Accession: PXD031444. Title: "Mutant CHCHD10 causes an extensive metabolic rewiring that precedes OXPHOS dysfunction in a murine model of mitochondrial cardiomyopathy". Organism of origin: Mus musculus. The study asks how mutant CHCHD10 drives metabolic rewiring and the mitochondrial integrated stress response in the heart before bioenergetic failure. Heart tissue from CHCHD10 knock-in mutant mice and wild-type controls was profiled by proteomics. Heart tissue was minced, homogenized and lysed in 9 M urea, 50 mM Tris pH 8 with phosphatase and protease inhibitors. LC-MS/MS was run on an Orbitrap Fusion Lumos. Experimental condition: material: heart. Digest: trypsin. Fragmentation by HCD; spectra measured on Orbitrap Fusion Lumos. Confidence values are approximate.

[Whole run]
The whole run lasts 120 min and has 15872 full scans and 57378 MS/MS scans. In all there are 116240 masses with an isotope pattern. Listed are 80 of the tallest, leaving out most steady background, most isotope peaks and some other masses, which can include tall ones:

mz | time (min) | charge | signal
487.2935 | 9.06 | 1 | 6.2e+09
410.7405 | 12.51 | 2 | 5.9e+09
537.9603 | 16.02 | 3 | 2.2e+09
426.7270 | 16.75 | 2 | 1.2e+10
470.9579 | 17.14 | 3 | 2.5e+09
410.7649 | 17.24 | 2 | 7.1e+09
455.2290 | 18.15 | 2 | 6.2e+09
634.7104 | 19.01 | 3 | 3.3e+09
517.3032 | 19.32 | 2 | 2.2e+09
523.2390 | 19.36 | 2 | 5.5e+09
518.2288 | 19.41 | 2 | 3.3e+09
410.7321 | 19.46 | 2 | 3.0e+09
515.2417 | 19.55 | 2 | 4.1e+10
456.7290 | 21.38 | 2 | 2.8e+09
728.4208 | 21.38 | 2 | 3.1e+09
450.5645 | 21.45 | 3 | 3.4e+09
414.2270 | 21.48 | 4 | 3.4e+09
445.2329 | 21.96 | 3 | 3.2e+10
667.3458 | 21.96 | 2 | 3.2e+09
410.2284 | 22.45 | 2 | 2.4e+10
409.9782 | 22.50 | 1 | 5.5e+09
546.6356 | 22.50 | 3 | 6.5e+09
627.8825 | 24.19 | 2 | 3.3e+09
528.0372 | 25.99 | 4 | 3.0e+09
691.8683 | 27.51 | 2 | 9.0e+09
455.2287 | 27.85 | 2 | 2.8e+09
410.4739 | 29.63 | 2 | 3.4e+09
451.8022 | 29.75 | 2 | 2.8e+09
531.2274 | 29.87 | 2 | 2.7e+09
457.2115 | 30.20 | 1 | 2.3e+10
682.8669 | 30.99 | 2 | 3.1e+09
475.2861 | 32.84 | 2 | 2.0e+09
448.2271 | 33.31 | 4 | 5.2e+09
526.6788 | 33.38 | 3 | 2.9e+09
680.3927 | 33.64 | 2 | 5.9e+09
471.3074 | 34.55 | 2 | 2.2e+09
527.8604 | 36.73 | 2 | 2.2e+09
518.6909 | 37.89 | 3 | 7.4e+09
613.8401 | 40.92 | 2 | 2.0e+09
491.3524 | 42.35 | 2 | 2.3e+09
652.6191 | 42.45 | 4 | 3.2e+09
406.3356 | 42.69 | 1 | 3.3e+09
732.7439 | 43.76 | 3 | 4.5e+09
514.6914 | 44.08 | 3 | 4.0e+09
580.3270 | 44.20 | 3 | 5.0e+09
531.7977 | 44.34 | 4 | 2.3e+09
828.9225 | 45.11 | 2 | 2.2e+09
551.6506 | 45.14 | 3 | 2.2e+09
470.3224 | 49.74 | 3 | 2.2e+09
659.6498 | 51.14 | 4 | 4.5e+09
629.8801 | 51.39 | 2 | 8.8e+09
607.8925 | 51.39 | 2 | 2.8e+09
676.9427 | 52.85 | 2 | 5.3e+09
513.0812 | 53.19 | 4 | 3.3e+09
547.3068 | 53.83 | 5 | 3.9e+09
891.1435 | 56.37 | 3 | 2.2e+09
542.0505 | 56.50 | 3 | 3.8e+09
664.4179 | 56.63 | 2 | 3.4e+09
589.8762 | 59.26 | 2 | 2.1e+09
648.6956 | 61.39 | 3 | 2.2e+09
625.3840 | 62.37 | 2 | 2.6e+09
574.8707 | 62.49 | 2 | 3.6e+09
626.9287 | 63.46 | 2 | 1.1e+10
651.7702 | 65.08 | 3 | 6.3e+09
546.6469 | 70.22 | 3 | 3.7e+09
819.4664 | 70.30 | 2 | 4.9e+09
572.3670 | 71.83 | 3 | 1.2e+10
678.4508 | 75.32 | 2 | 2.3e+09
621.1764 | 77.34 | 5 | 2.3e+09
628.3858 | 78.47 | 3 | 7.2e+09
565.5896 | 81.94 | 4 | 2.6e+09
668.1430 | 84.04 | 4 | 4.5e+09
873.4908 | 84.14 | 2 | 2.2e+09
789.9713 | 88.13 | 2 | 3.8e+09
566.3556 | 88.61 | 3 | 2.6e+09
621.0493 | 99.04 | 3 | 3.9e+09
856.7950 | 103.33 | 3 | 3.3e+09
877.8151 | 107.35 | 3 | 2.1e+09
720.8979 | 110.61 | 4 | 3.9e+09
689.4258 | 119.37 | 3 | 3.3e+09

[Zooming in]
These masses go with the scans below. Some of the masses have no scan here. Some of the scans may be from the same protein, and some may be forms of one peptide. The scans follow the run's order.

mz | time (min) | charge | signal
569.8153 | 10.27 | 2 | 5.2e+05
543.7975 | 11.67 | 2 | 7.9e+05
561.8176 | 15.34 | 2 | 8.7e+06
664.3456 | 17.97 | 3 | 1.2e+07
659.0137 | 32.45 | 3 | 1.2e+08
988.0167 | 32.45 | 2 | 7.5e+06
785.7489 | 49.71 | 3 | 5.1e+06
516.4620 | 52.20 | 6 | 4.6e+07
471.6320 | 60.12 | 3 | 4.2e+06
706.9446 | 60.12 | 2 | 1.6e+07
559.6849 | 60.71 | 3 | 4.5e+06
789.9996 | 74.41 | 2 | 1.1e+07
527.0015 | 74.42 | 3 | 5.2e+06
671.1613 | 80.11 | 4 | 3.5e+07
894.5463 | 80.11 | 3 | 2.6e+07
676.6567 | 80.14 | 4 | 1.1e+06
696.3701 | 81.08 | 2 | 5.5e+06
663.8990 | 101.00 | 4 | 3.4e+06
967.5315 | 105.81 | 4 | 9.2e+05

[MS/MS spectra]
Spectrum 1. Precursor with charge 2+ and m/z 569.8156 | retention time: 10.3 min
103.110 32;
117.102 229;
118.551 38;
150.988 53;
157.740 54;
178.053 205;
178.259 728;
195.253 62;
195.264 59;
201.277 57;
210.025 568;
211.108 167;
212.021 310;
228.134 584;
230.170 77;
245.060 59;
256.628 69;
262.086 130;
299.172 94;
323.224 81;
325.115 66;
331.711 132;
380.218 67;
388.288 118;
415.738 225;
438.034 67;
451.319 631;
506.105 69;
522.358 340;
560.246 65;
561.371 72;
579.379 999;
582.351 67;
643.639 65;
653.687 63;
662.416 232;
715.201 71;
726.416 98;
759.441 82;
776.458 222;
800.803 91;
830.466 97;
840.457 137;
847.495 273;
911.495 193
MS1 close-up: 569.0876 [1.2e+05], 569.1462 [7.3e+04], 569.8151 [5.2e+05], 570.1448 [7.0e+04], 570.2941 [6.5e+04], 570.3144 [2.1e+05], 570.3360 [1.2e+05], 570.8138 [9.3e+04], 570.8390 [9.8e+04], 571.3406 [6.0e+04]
Assignment: VQANM(ox)GAK(tmtpro) 99%
Ion assignments: 211.108 b2-NH3, 228.134 b2, 262.086 NM(ox) internal, 299.172 b3, 451.319 y1, 522.358 y2, 560.246 b5, 561.371 y3-H2O, 579.379 y3, 662.416 y4-CH4SO, 726.416 y4, 776.458 y5-CH4SO, 840.457 y5, 847.495 y6-CH4SO, 911.495 y6

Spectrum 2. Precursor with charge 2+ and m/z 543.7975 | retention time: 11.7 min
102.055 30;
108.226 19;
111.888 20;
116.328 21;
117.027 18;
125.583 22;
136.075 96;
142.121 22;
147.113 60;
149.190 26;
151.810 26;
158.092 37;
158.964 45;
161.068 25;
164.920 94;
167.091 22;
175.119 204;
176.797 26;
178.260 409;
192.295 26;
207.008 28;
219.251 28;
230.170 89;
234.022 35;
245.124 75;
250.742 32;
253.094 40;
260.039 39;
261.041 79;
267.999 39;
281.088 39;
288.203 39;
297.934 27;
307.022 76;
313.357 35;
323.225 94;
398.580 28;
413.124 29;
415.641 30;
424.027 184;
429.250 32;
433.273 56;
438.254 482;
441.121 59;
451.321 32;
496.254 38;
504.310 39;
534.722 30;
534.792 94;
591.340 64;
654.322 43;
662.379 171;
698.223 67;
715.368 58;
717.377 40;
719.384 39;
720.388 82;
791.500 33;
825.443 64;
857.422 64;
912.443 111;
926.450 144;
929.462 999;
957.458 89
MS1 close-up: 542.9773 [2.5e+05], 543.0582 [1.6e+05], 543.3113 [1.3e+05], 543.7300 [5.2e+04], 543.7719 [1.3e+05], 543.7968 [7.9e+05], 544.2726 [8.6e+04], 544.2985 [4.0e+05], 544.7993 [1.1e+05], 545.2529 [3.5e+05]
Assignment: (tmtpro)-QASAYSR 99%
Ion assignments: 136.075 immonium Y, 158.092 y1-NH3, 175.119 y1, 245.124 y2-NH3, 433.273 b1, 496.254 y4, 504.310 b2, 534.792 parent-H2O++, 591.340 b3, 654.322 y6, 662.379 b4, 825.443 b5

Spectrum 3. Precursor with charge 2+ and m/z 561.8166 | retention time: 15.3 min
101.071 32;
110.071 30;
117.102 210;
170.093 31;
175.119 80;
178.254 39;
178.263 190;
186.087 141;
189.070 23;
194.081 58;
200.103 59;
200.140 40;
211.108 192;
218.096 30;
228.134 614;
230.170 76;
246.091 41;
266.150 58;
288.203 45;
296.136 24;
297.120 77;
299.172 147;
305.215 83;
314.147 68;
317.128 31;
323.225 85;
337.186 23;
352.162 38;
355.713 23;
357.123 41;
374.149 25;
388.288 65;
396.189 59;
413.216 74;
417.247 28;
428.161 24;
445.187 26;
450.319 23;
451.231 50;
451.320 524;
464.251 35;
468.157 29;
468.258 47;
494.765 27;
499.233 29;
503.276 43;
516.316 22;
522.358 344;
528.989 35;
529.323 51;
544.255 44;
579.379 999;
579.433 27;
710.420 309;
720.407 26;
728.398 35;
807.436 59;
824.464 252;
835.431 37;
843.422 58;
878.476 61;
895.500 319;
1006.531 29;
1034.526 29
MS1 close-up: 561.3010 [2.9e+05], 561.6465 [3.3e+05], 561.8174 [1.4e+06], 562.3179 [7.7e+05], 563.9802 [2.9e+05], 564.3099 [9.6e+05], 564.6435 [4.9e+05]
Compared with scan 1, this peptide measures about 16.00 Da lighter. Recurring here: scan 1's b2, b3, y1, y2 and y3. Moved by the same mass: scan 1's b5 to 544.255, y4 to 710.420, y5 to 824.464, y6 to 895.500.
Assignment: VQANMGAK(tmtpro) 99%
Ion assignments: 101.071 immonium Q, 186.087 AN internal, 189.070 MG internal, 200.103 QA internal, 200.140 a2, 211.108 b2-NH3, 218.096 NM-CO internal, 228.134 b2, 246.091 NM internal, 299.172 b3, 305.215 intact tag, 314.147 QAN internal, 317.128 ANM internal, 355.713 y4++, 374.149 ANMG internal, 396.189 b4-NH3, 413.216 b4, 445.187 QANM internal, 451.320 y1, 522.358 y2, 544.255 b5, 579.379 y3, 710.420 y4, 807.436 y5-NH3, 824.464 y5, 878.476 y6-NH3, 895.500 y6, 1006.531 y7-NH3

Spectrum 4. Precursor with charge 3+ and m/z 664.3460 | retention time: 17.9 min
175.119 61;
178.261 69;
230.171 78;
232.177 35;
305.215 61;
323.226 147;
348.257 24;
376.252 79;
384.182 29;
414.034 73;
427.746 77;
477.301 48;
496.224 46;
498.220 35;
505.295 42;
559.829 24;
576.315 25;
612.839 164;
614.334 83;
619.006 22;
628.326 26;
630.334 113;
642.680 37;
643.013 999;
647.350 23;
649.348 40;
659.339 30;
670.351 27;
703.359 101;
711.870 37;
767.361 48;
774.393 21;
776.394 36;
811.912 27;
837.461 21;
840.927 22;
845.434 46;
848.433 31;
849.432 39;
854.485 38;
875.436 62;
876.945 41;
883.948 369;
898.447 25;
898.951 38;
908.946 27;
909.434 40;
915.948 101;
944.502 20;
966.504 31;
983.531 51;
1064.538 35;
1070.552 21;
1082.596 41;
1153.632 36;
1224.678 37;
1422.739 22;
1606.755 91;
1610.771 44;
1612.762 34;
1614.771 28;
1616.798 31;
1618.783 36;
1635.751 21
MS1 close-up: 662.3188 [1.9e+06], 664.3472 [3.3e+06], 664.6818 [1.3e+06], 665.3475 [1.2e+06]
Assignment: (tmtpro)-AEM(ox)DAAVESC(cam)K(tmtpro)R 99%
Ion assignments: 175.119 y1, 305.215 intact tag, 348.257 a1, 376.252 b1, 427.746 y4++, 477.301 a2, 505.295 b2, 612.839 y8++, 643.013 parent-CH4SO+++, 670.351 y9++, 703.359 b4-CH4SO, 767.361 b4, 774.393 b5-CH4SO, 837.461 y4-NH3, 845.434 b6-CH4SO, 854.485 y4, 909.434 b6, 944.502 b7-CH4SO, 966.504 y5-NH3, 983.531 y5, 1082.596 y6, 1153.632 y7, 1224.678 y8, 1422.739 y10-CH4SO

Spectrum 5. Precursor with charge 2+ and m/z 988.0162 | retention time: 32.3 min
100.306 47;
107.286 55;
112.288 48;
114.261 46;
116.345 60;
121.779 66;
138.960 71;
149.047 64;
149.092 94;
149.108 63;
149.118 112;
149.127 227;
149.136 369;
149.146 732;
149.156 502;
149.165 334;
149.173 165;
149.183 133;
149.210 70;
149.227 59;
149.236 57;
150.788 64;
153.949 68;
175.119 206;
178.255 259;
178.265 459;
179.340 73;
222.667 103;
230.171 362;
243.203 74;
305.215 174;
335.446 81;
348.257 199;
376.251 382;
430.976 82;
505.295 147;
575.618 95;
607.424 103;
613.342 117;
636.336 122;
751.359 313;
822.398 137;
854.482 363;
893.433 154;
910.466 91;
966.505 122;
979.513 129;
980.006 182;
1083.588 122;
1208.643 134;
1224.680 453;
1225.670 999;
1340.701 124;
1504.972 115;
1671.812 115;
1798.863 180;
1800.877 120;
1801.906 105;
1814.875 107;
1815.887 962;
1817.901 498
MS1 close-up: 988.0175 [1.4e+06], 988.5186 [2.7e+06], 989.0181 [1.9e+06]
Relative to scan 4, the neutral mass is about 16.00 Da lighter. Shared peaks include that scan's b1, b2, y1 and y4. Moved by the same mass: scan 4's b4 to 751.359, b6 to 893.433.
Assignment: (tmtpro)-AEMDAAVESC(cam)K(tmtpro)R 99%
Ion assignments: 175.119 y1, 305.215 intact tag, 348.257 a1, 376.251 b1, 505.295 b2, 607.424 y2, 636.336 b3, 751.359 b4, 822.398 b5, 854.482 y4, 893.433 b6, 966.505 y5-NH3

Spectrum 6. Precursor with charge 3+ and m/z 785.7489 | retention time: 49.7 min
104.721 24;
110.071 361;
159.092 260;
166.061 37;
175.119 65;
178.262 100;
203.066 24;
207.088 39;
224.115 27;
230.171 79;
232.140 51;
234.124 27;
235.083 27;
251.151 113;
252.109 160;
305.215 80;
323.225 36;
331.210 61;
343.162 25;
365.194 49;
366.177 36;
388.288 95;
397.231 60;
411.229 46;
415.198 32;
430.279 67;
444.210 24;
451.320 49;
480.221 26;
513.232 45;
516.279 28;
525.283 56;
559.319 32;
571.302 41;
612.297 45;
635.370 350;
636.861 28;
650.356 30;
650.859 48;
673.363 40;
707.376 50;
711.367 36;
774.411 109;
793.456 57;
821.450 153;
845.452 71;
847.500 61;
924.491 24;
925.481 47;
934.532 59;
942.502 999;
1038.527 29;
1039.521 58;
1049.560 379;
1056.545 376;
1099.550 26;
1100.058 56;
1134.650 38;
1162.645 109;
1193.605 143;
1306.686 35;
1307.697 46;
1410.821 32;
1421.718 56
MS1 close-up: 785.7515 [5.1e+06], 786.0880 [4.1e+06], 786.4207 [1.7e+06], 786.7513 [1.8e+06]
Assignment: SDK(tmtpro)WIDIHNPATNEVVGR 99%
Ion assignments: 110.071 immonium H, 159.092 immonium W, 175.119 y1, 203.066 b2, 224.115 HN-CO internal, 232.140 y2, 251.151 IH internal, 252.109 HN internal, 305.215 intact tag, 331.210 y3, 343.162 NEV internal, 365.194 IHN internal, 366.177 DIH internal, 411.229 b4++, 415.198 WID internal, 430.279 y4, 444.210 TNEV internal, 480.221 DIHN internal, 513.232 PATNE internal, 516.279 b6-H2O++, 525.283 b6++, 559.319 y5, 612.297 PATNEV internal, 635.370 b3, 650.356 b8++, 673.363 y6, 707.376 b9++, 711.367 y13++, 774.411 y7, 793.456 a4, 821.450 b4, 845.452 y8, 847.500 DK(tmtpro)WI internal, 924.491 y9-H2O, 925.481 y9-NH3, 934.532 b5, 942.502 y9, 1038.527 y10-H2O, 1039.521 y10-NH3, 1049.560 b6, 1056.545 y10, 1134.650 a7, 1162.645 b7, 1193.605 y11, 1306.686 y12, 1307.697 y12 iso1, 1421.718 y13

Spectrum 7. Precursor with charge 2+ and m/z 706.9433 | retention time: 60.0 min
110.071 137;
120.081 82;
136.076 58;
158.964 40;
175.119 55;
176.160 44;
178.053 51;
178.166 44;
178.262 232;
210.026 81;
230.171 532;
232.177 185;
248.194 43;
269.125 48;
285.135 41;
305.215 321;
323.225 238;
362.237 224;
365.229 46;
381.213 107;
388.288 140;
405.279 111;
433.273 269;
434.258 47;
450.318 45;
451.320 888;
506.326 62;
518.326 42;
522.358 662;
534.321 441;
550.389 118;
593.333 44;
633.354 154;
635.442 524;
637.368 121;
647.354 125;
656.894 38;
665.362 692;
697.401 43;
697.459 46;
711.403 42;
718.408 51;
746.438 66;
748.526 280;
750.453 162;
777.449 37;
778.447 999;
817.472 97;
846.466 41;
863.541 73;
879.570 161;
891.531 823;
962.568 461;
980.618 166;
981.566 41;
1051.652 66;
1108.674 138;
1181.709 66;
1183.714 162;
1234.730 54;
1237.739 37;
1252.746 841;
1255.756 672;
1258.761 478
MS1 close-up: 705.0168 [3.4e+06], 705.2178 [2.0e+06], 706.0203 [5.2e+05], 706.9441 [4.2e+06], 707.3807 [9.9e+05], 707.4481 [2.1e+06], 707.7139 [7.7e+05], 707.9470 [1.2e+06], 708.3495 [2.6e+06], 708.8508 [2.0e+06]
Assignment: (tmtpro)-GATMLLAK(tmtpro) 99%
Ion assignments: 305.215 intact tag, 362.237 b1, 405.279 a2, 433.273 b2, 451.320 y1, 506.326 a3, 522.358 y2, 534.321 b3, 635.442 y3, 637.368 a4, 647.354 b4-H2O, 665.362 b4, 748.526 y4, 750.453 a5, 778.447 b5, 863.541 a6, 879.570 y5, 891.531 b6, 962.568 b7, 980.618 y6, 1051.652 y7

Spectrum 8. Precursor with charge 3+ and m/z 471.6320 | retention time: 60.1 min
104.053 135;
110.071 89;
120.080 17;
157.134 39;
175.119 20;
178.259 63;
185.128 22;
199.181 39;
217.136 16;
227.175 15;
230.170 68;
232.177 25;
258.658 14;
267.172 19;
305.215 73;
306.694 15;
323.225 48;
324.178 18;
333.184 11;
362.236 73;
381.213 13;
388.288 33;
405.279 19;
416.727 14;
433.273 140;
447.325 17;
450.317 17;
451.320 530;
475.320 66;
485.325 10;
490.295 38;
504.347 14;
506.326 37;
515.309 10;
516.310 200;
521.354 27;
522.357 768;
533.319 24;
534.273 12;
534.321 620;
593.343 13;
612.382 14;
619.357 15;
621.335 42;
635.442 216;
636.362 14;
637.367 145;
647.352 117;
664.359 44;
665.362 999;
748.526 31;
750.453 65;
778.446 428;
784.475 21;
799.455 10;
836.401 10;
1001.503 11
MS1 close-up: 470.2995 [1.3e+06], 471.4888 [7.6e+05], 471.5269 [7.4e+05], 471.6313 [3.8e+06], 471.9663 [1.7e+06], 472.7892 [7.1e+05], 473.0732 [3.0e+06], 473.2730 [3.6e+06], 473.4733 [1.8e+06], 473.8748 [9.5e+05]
Same neutral mass as scan 7, in a different charge state and at about the same time. Recurring here: that scan's b2, b3, b4, b5, y1, y2, y3 and y4.
Assignment: (tmtpro)-GATMLLAK(tmtpro) 99%
Ion assignments: 104.053 immonium M, 157.134 LA-CO internal, 185.128 LA internal, 199.181 LL-CO internal, 227.175 LL internal, 305.215 intact tag, 362.236 b1, 405.279 a2, 433.273 b2, 451.320 y1, 504.347 y2-H2O, 506.326 a3, 516.310 b3-H2O, 522.357 y2, 534.321 b3, 635.442 y3, 637.367 a4, 647.352 b4-H2O, 665.362 b4, 748.526 y4, 750.453 a5, 778.446 b5

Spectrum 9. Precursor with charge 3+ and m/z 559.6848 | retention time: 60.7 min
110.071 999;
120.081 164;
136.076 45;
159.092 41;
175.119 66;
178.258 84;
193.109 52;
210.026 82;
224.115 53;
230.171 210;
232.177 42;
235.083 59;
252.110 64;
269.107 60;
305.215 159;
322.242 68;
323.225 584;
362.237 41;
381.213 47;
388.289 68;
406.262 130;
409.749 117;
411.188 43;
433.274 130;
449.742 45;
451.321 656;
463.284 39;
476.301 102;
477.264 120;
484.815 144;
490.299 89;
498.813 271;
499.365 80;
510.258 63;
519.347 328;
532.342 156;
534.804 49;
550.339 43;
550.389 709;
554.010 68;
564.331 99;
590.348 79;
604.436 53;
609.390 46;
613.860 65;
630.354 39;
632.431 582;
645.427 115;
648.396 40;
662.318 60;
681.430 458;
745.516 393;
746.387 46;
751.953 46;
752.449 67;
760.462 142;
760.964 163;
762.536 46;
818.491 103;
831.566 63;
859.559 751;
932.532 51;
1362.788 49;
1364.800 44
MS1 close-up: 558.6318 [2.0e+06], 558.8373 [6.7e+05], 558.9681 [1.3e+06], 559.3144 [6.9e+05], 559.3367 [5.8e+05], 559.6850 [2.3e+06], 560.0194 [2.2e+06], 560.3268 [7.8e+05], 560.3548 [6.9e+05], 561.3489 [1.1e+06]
Assignment: (tmtpro)-TLLLNHMVK(tmtpro) 99%
Ion assignments: 110.071 immonium H, 224.115 NH-CO internal, 252.110 NH internal, 269.107 HM internal, 305.215 intact tag, 406.262 b1, 409.749 y4++, 451.321 y1, 490.299 b6-NH3++, 498.813 b6++, 519.347 b2, 550.389 y2, 554.010 parent-NH3+++, 564.331 b7++, 604.436 a3, 632.431 b3, 681.430 y3, 745.516 b4, 818.491 y4, 831.566 a5, 859.559 b5, 932.532 y5

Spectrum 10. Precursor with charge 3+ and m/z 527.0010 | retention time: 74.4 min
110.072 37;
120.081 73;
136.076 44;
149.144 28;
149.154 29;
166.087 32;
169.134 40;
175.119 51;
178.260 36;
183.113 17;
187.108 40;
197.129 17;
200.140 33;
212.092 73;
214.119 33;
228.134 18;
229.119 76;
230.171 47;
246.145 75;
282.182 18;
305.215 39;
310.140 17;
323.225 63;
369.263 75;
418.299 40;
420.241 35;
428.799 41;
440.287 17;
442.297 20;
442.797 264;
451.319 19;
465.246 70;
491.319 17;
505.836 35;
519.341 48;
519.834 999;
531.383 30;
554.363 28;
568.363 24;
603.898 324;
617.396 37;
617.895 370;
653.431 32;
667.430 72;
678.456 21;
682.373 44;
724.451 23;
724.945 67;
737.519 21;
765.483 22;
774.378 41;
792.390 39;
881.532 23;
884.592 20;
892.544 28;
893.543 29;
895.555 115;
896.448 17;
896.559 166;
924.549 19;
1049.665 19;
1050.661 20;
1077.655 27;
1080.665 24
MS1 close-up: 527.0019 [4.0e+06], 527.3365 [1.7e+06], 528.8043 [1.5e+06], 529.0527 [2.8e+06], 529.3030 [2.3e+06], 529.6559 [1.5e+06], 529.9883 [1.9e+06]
Assignment: (tmtpro)-K(tmtpro)FPGPVVNL 99%
Ion assignments: 120.081 immonium F, 169.134 PV-CO internal, 197.129 PV internal, 214.119 VN internal, 228.134 y2-H2O, 229.119 y2-NH3, 246.145 y2, 305.215 intact tag, 369.263 b1++, 442.797 b2++, 491.319 b3++, 519.834 b4++, 568.363 b5++, 617.895 b6++, 667.430 b7++, 724.451 b8++, 737.519 b1, 884.592 b2

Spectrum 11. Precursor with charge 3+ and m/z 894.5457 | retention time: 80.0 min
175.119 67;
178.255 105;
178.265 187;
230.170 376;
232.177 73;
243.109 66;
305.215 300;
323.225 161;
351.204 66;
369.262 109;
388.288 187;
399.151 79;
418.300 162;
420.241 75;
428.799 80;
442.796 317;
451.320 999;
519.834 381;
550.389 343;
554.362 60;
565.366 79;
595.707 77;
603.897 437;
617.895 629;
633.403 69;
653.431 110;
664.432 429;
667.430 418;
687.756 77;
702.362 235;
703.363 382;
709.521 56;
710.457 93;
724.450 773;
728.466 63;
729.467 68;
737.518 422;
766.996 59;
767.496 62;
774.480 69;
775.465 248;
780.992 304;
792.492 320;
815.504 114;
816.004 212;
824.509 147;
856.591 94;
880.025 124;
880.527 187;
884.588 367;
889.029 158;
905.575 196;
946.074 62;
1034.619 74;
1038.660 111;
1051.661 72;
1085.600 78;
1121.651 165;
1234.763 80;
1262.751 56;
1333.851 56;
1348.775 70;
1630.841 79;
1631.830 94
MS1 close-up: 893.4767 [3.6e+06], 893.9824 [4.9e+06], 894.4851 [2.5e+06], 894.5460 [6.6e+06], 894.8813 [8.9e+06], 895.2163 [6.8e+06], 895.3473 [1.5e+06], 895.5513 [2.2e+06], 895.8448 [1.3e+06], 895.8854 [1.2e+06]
Against scan 10, the neutral mass is about 1102.63 Da heavier. Shared peaks include that scan's b1, b1++, b2, b2++, b4++, b6++, b7++ and b8++. Shifted by that mass: that scan's y2 to 1348.775 (y9 here).
Assignment: (tmtpro)-K(tmtpro)FPGPVVNLSEIQNVK(tmtpro) 99%
Ion assignments: 243.109 QN internal, 305.215 intact tag, 351.204 PGPV internal, 369.262 b1++, 442.796 b2++, 451.320 y1, 519.834 b4++, 550.389 y2, 617.895 b6++, 664.432 y3, 667.430 b7++, 709.521 a1, 724.450 b8++, 737.518 b1, 774.480 y4-H2O, 775.465 y4-NH3, 780.992 b9++, 792.492 y4, 815.504 b10-H2O++, 816.004 b10-H2O++ iso1, 824.509 b10++, 856.591 a2, 880.025 b11-H2O++, 880.527 b11-H2O++ iso1, 884.588 b2, 889.029 b11++, 905.575 y5, 1034.619 y6, 1038.660 b4, 1121.651 y7, 1333.851 b7, 1348.775 y9

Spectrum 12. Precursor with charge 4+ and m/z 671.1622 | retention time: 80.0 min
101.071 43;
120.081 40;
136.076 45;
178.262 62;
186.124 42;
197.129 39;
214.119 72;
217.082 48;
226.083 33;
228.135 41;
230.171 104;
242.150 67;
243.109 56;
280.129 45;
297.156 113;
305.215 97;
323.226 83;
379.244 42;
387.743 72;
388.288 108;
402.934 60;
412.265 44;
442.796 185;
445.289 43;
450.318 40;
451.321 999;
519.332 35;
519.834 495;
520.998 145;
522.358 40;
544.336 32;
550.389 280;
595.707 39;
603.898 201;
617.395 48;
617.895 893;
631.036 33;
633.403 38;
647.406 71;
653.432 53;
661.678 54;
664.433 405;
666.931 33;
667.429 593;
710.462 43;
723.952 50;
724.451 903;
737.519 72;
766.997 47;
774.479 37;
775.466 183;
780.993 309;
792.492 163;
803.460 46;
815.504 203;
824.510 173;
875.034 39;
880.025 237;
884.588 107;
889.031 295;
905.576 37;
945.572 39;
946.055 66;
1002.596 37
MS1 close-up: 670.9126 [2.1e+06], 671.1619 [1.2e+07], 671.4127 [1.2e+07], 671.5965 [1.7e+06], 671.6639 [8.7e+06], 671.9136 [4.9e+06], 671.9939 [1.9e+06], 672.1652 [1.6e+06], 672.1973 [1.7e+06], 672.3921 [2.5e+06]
The same neutral mass as scan 11, in a different charge state and at about the same time. Recurring here: scan 11's b9++, b10++, b11++, y1, y2, y3, y4 and y5.
Assignment: (tmtpro)-K(tmtpro)FPGPVVNLSEIQNVK(tmtpro) 99%
Ion assignments: 101.071 immonium Q, 120.081 immonium F, 186.124 VN-CO internal, 197.129 PV internal, 214.119 VN internal, 217.082 SE internal, 228.135 NL internal, 242.150 IQ internal, 243.109 QN internal, 305.215 intact tag, 442.796 b2++, 451.321 y1, 519.834 b4++, 550.389 y2, 617.895 b6++, 647.406 y3-NH3, 664.433 y3, 667.429 b7++, 724.451 b8++, 737.519 b1, 774.479 y4-H2O, 775.466 y4-NH3, 780.993 b9++, 792.492 y4, 815.504 b10-H2O++, 824.510 b10++, 880.025 b11-H2O++, 884.588 b2, 889.031 b11++, 905.576 y5, 945.572 b12++

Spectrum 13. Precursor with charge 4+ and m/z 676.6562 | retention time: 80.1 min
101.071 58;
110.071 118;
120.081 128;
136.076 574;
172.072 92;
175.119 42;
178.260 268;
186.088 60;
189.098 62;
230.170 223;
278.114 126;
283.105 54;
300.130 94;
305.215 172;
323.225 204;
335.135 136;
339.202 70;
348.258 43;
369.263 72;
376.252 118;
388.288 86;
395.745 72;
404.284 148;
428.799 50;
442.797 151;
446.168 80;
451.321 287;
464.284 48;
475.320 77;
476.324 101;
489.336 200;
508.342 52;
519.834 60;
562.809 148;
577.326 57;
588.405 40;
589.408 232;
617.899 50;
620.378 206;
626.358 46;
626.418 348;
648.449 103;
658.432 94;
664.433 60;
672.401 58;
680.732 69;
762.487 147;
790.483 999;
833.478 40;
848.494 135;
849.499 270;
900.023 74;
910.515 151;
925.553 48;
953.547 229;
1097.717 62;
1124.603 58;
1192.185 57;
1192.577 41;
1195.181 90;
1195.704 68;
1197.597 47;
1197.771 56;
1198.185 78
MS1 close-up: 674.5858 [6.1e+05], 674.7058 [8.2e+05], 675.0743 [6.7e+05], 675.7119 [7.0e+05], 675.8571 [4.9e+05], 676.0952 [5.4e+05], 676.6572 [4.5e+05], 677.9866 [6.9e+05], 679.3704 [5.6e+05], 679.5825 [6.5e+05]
Assignment: (tmtpro)-K(tmtpro)FPGPVVNLSEIQNVK(tmtpro) + a sodium ion in place of a proton (+21.982 Da) (site open) 40%
Ion assignments: 101.071 immonium Q, 120.081 immonium F, 305.215 intact tag, 369.263 b1++, 442.797 b2++, 451.321 y1, 519.834 b4++, 617.899 b6++, 664.433 y3, 672.401 parent-NH3++++, 833.478 y12++, 900.023 b11++, 910.515 y14++

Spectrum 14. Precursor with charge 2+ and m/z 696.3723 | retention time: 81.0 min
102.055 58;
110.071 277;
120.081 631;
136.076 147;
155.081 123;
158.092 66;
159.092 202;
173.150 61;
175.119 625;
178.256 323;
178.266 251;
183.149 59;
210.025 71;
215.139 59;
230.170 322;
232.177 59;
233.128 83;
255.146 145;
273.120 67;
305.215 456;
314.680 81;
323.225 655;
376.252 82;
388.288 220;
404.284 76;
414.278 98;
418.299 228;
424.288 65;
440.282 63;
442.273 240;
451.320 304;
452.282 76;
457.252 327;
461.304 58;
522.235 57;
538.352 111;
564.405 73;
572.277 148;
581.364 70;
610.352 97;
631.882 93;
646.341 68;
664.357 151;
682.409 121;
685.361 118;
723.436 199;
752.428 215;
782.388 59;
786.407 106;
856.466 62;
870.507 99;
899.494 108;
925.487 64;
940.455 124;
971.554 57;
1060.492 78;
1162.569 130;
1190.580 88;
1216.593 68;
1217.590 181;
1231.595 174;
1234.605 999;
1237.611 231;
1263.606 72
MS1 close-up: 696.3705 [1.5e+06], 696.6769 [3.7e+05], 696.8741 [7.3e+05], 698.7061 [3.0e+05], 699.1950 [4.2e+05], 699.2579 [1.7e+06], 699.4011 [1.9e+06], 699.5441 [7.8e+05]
Assignment: (tmtpro)-FGTLFTMDR 99%
Ion assignments: 120.081 immonium F, 158.092 y1-NH3, 175.119 y1, 273.120 y2-NH3, 305.215 intact tag, 424.288 a1, 452.282 b1, 522.235 y4, 610.352 b3, 723.436 b4, 782.388 y6, 870.507 b5, 940.455 y8, 971.554 b6

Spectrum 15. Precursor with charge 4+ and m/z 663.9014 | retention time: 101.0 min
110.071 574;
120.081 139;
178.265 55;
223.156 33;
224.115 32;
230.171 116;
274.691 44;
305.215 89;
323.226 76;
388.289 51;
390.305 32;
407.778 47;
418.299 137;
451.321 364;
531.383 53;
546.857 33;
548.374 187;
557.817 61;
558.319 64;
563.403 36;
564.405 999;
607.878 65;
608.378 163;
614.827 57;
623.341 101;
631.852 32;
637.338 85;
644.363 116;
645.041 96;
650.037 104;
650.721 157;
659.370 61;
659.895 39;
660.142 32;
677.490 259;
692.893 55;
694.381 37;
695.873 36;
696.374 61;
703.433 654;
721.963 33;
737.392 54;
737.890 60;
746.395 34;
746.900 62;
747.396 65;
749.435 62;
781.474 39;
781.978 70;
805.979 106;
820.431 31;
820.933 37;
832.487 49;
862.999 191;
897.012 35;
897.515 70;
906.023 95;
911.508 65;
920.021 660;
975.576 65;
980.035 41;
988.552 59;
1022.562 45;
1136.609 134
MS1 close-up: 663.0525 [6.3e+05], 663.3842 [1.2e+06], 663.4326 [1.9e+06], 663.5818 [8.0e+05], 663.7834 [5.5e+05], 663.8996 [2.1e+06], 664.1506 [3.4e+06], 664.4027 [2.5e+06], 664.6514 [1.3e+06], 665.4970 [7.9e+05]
Assignment: (tmtpro)-ILGDPEALRDLLNNHILK(tmtpro) 99%
Ion assignments: 110.071 immonium H, 305.215 intact tag, 390.305 a1, 407.778 y4++, 418.299 b1, 451.321 y1, 531.383 b2, 564.405 y2, 650.721 y14+++, 659.370 b15+++, 677.490 y3, 692.893 b10++, 703.433 b4, 749.435 b11++, 805.979 b12++, 862.999 b13++, 920.021 b14++, 975.576 y14++, 980.035 b15-NH3++, 988.552 b15++

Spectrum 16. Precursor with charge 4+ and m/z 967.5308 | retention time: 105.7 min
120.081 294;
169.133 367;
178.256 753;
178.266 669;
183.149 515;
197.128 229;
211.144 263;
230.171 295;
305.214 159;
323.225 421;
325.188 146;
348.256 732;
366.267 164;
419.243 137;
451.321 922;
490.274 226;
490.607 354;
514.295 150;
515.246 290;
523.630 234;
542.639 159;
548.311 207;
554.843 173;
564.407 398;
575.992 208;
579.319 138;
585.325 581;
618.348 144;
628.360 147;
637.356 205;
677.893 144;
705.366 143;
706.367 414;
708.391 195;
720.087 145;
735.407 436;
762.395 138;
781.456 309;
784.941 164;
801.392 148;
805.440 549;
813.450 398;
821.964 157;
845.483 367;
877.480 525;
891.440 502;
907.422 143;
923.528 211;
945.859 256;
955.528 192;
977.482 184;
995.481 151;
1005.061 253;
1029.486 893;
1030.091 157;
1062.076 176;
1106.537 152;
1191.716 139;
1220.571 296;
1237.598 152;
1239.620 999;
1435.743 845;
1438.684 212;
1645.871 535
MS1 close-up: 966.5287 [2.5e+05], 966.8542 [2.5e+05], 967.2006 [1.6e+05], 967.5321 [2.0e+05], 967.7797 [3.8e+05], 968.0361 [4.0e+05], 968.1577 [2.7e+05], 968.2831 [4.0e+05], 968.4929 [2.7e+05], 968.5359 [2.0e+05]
Assignment: (tmtpro)-K(tmtpro)YAHM(ox)VDVGQVGVNVPIPVPLPMFSFTGSR 99%
Ion assignments: 120.081 immonium F, 169.133 VP-CO internal, 183.149 PI-CO internal, 197.128 VP internal, 211.144 PI internal, 305.214 intact tag, 419.243 b5+++, 490.607 b7+++, 515.246 y9++, 523.630 b8+++, 542.639 b9+++, 554.843 b4++, 585.325 b10+++, 618.348 b11+++, 628.360 b5++, 637.356 b12+++, 677.893 b6++, 708.391 b14+++, 735.407 b7++, 784.941 b8++, 801.392 y7, 813.450 b9++, 877.480 b10++, 955.528 b12++, 1005.061 b13++, 1029.486 y9, 1062.076 b14++, 1191.716 b5-CH4SO, 1239.620 y11, 1435.743 y13, 1645.871 y15

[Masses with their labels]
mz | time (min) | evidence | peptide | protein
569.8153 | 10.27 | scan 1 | VQANM(ox)GAK(tmtpro) | Aldh6a1
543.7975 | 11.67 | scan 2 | (tmtpro)-QASAYSR | Tgfbi
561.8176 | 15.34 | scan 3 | VQANMGAK(tmtpro) | Aldh6a1
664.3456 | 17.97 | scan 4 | (tmtpro)-AEM(ox)DAAVESC(cam)K(tmtpro)R | Aldh6a1
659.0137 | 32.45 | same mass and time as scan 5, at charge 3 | (tmtpro)-AEMDAAVESC(cam)K(tmtpro)R | Aldh6a1
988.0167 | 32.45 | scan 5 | (tmtpro)-AEMDAAVESC(cam)K(tmtpro)R | Aldh6a1
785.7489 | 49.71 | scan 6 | SDK(tmtpro)WIDIHNPATNEVVGR | Aldh6a1
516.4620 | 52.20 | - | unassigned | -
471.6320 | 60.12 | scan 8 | (tmtpro)-GATMLLAK(tmtpro) | Aldh6a1
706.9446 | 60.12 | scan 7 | (tmtpro)-GATMLLAK(tmtpro) | Aldh6a1
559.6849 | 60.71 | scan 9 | (tmtpro)-TLLLNHMVK(tmtpro) | Tgfbi
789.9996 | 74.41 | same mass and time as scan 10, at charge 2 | (tmtpro)-K(tmtpro)FPGPVVNL | Smpx
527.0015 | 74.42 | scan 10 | (tmtpro)-K(tmtpro)FPGPVVNL | Smpx
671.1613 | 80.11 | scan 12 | (tmtpro)-K(tmtpro)FPGPVVNLSEIQNVK(tmtpro) | Smpx
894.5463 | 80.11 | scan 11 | (tmtpro)-K(tmtpro)FPGPVVNLSEIQNVK(tmtpro) | Smpx
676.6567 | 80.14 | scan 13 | (tmtpro)-K(tmtpro)FPGPVVNLSEIQNVK(tmtpro), carrying a sodium ion in place of a proton (+21.982 Da) at an undetermined site (only a guess) | Smpx, if the peptide is right
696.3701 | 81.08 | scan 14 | (tmtpro)-FGTLFTMDR | Tgfbi
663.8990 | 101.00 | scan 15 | (tmtpro)-ILGDPEALRDLLNNHILK(tmtpro) | Tgfbi
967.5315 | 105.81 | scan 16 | (tmtpro)-K(tmtpro)YAHM(ox)VDVGQVGVNVPIPVPLPMFSFTGSR | Aldh6a1

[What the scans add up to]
- Scans 1, 3, 4, 5, 6, 7, 8 and 16: 5 peptides of Methylmalonate-semialdehyde/malonate-semialdehyde dehydrogenase [acylating], mitochondrial (Aldh6a1, Q9EQ20). These scans cover residues 53-70, 77-88, 216-223, 280-287 and 459-488 of its 535 residues.
- Scans 2, 9, 14 and 15: 4 peptides of Transforming growth factor-beta-induced protein ig-h3 (Tgfbi, P82198). These scans cover residues 296-313, 433-441, 488-496 and 656-662 of its 683 residues.
- Scans 10, 11 and 12: 2 peptides of Small muscular protein (Smpx, Q9DC77). These scans cover residues 59-74 of its 85 residues. Scan 13 may belong here too.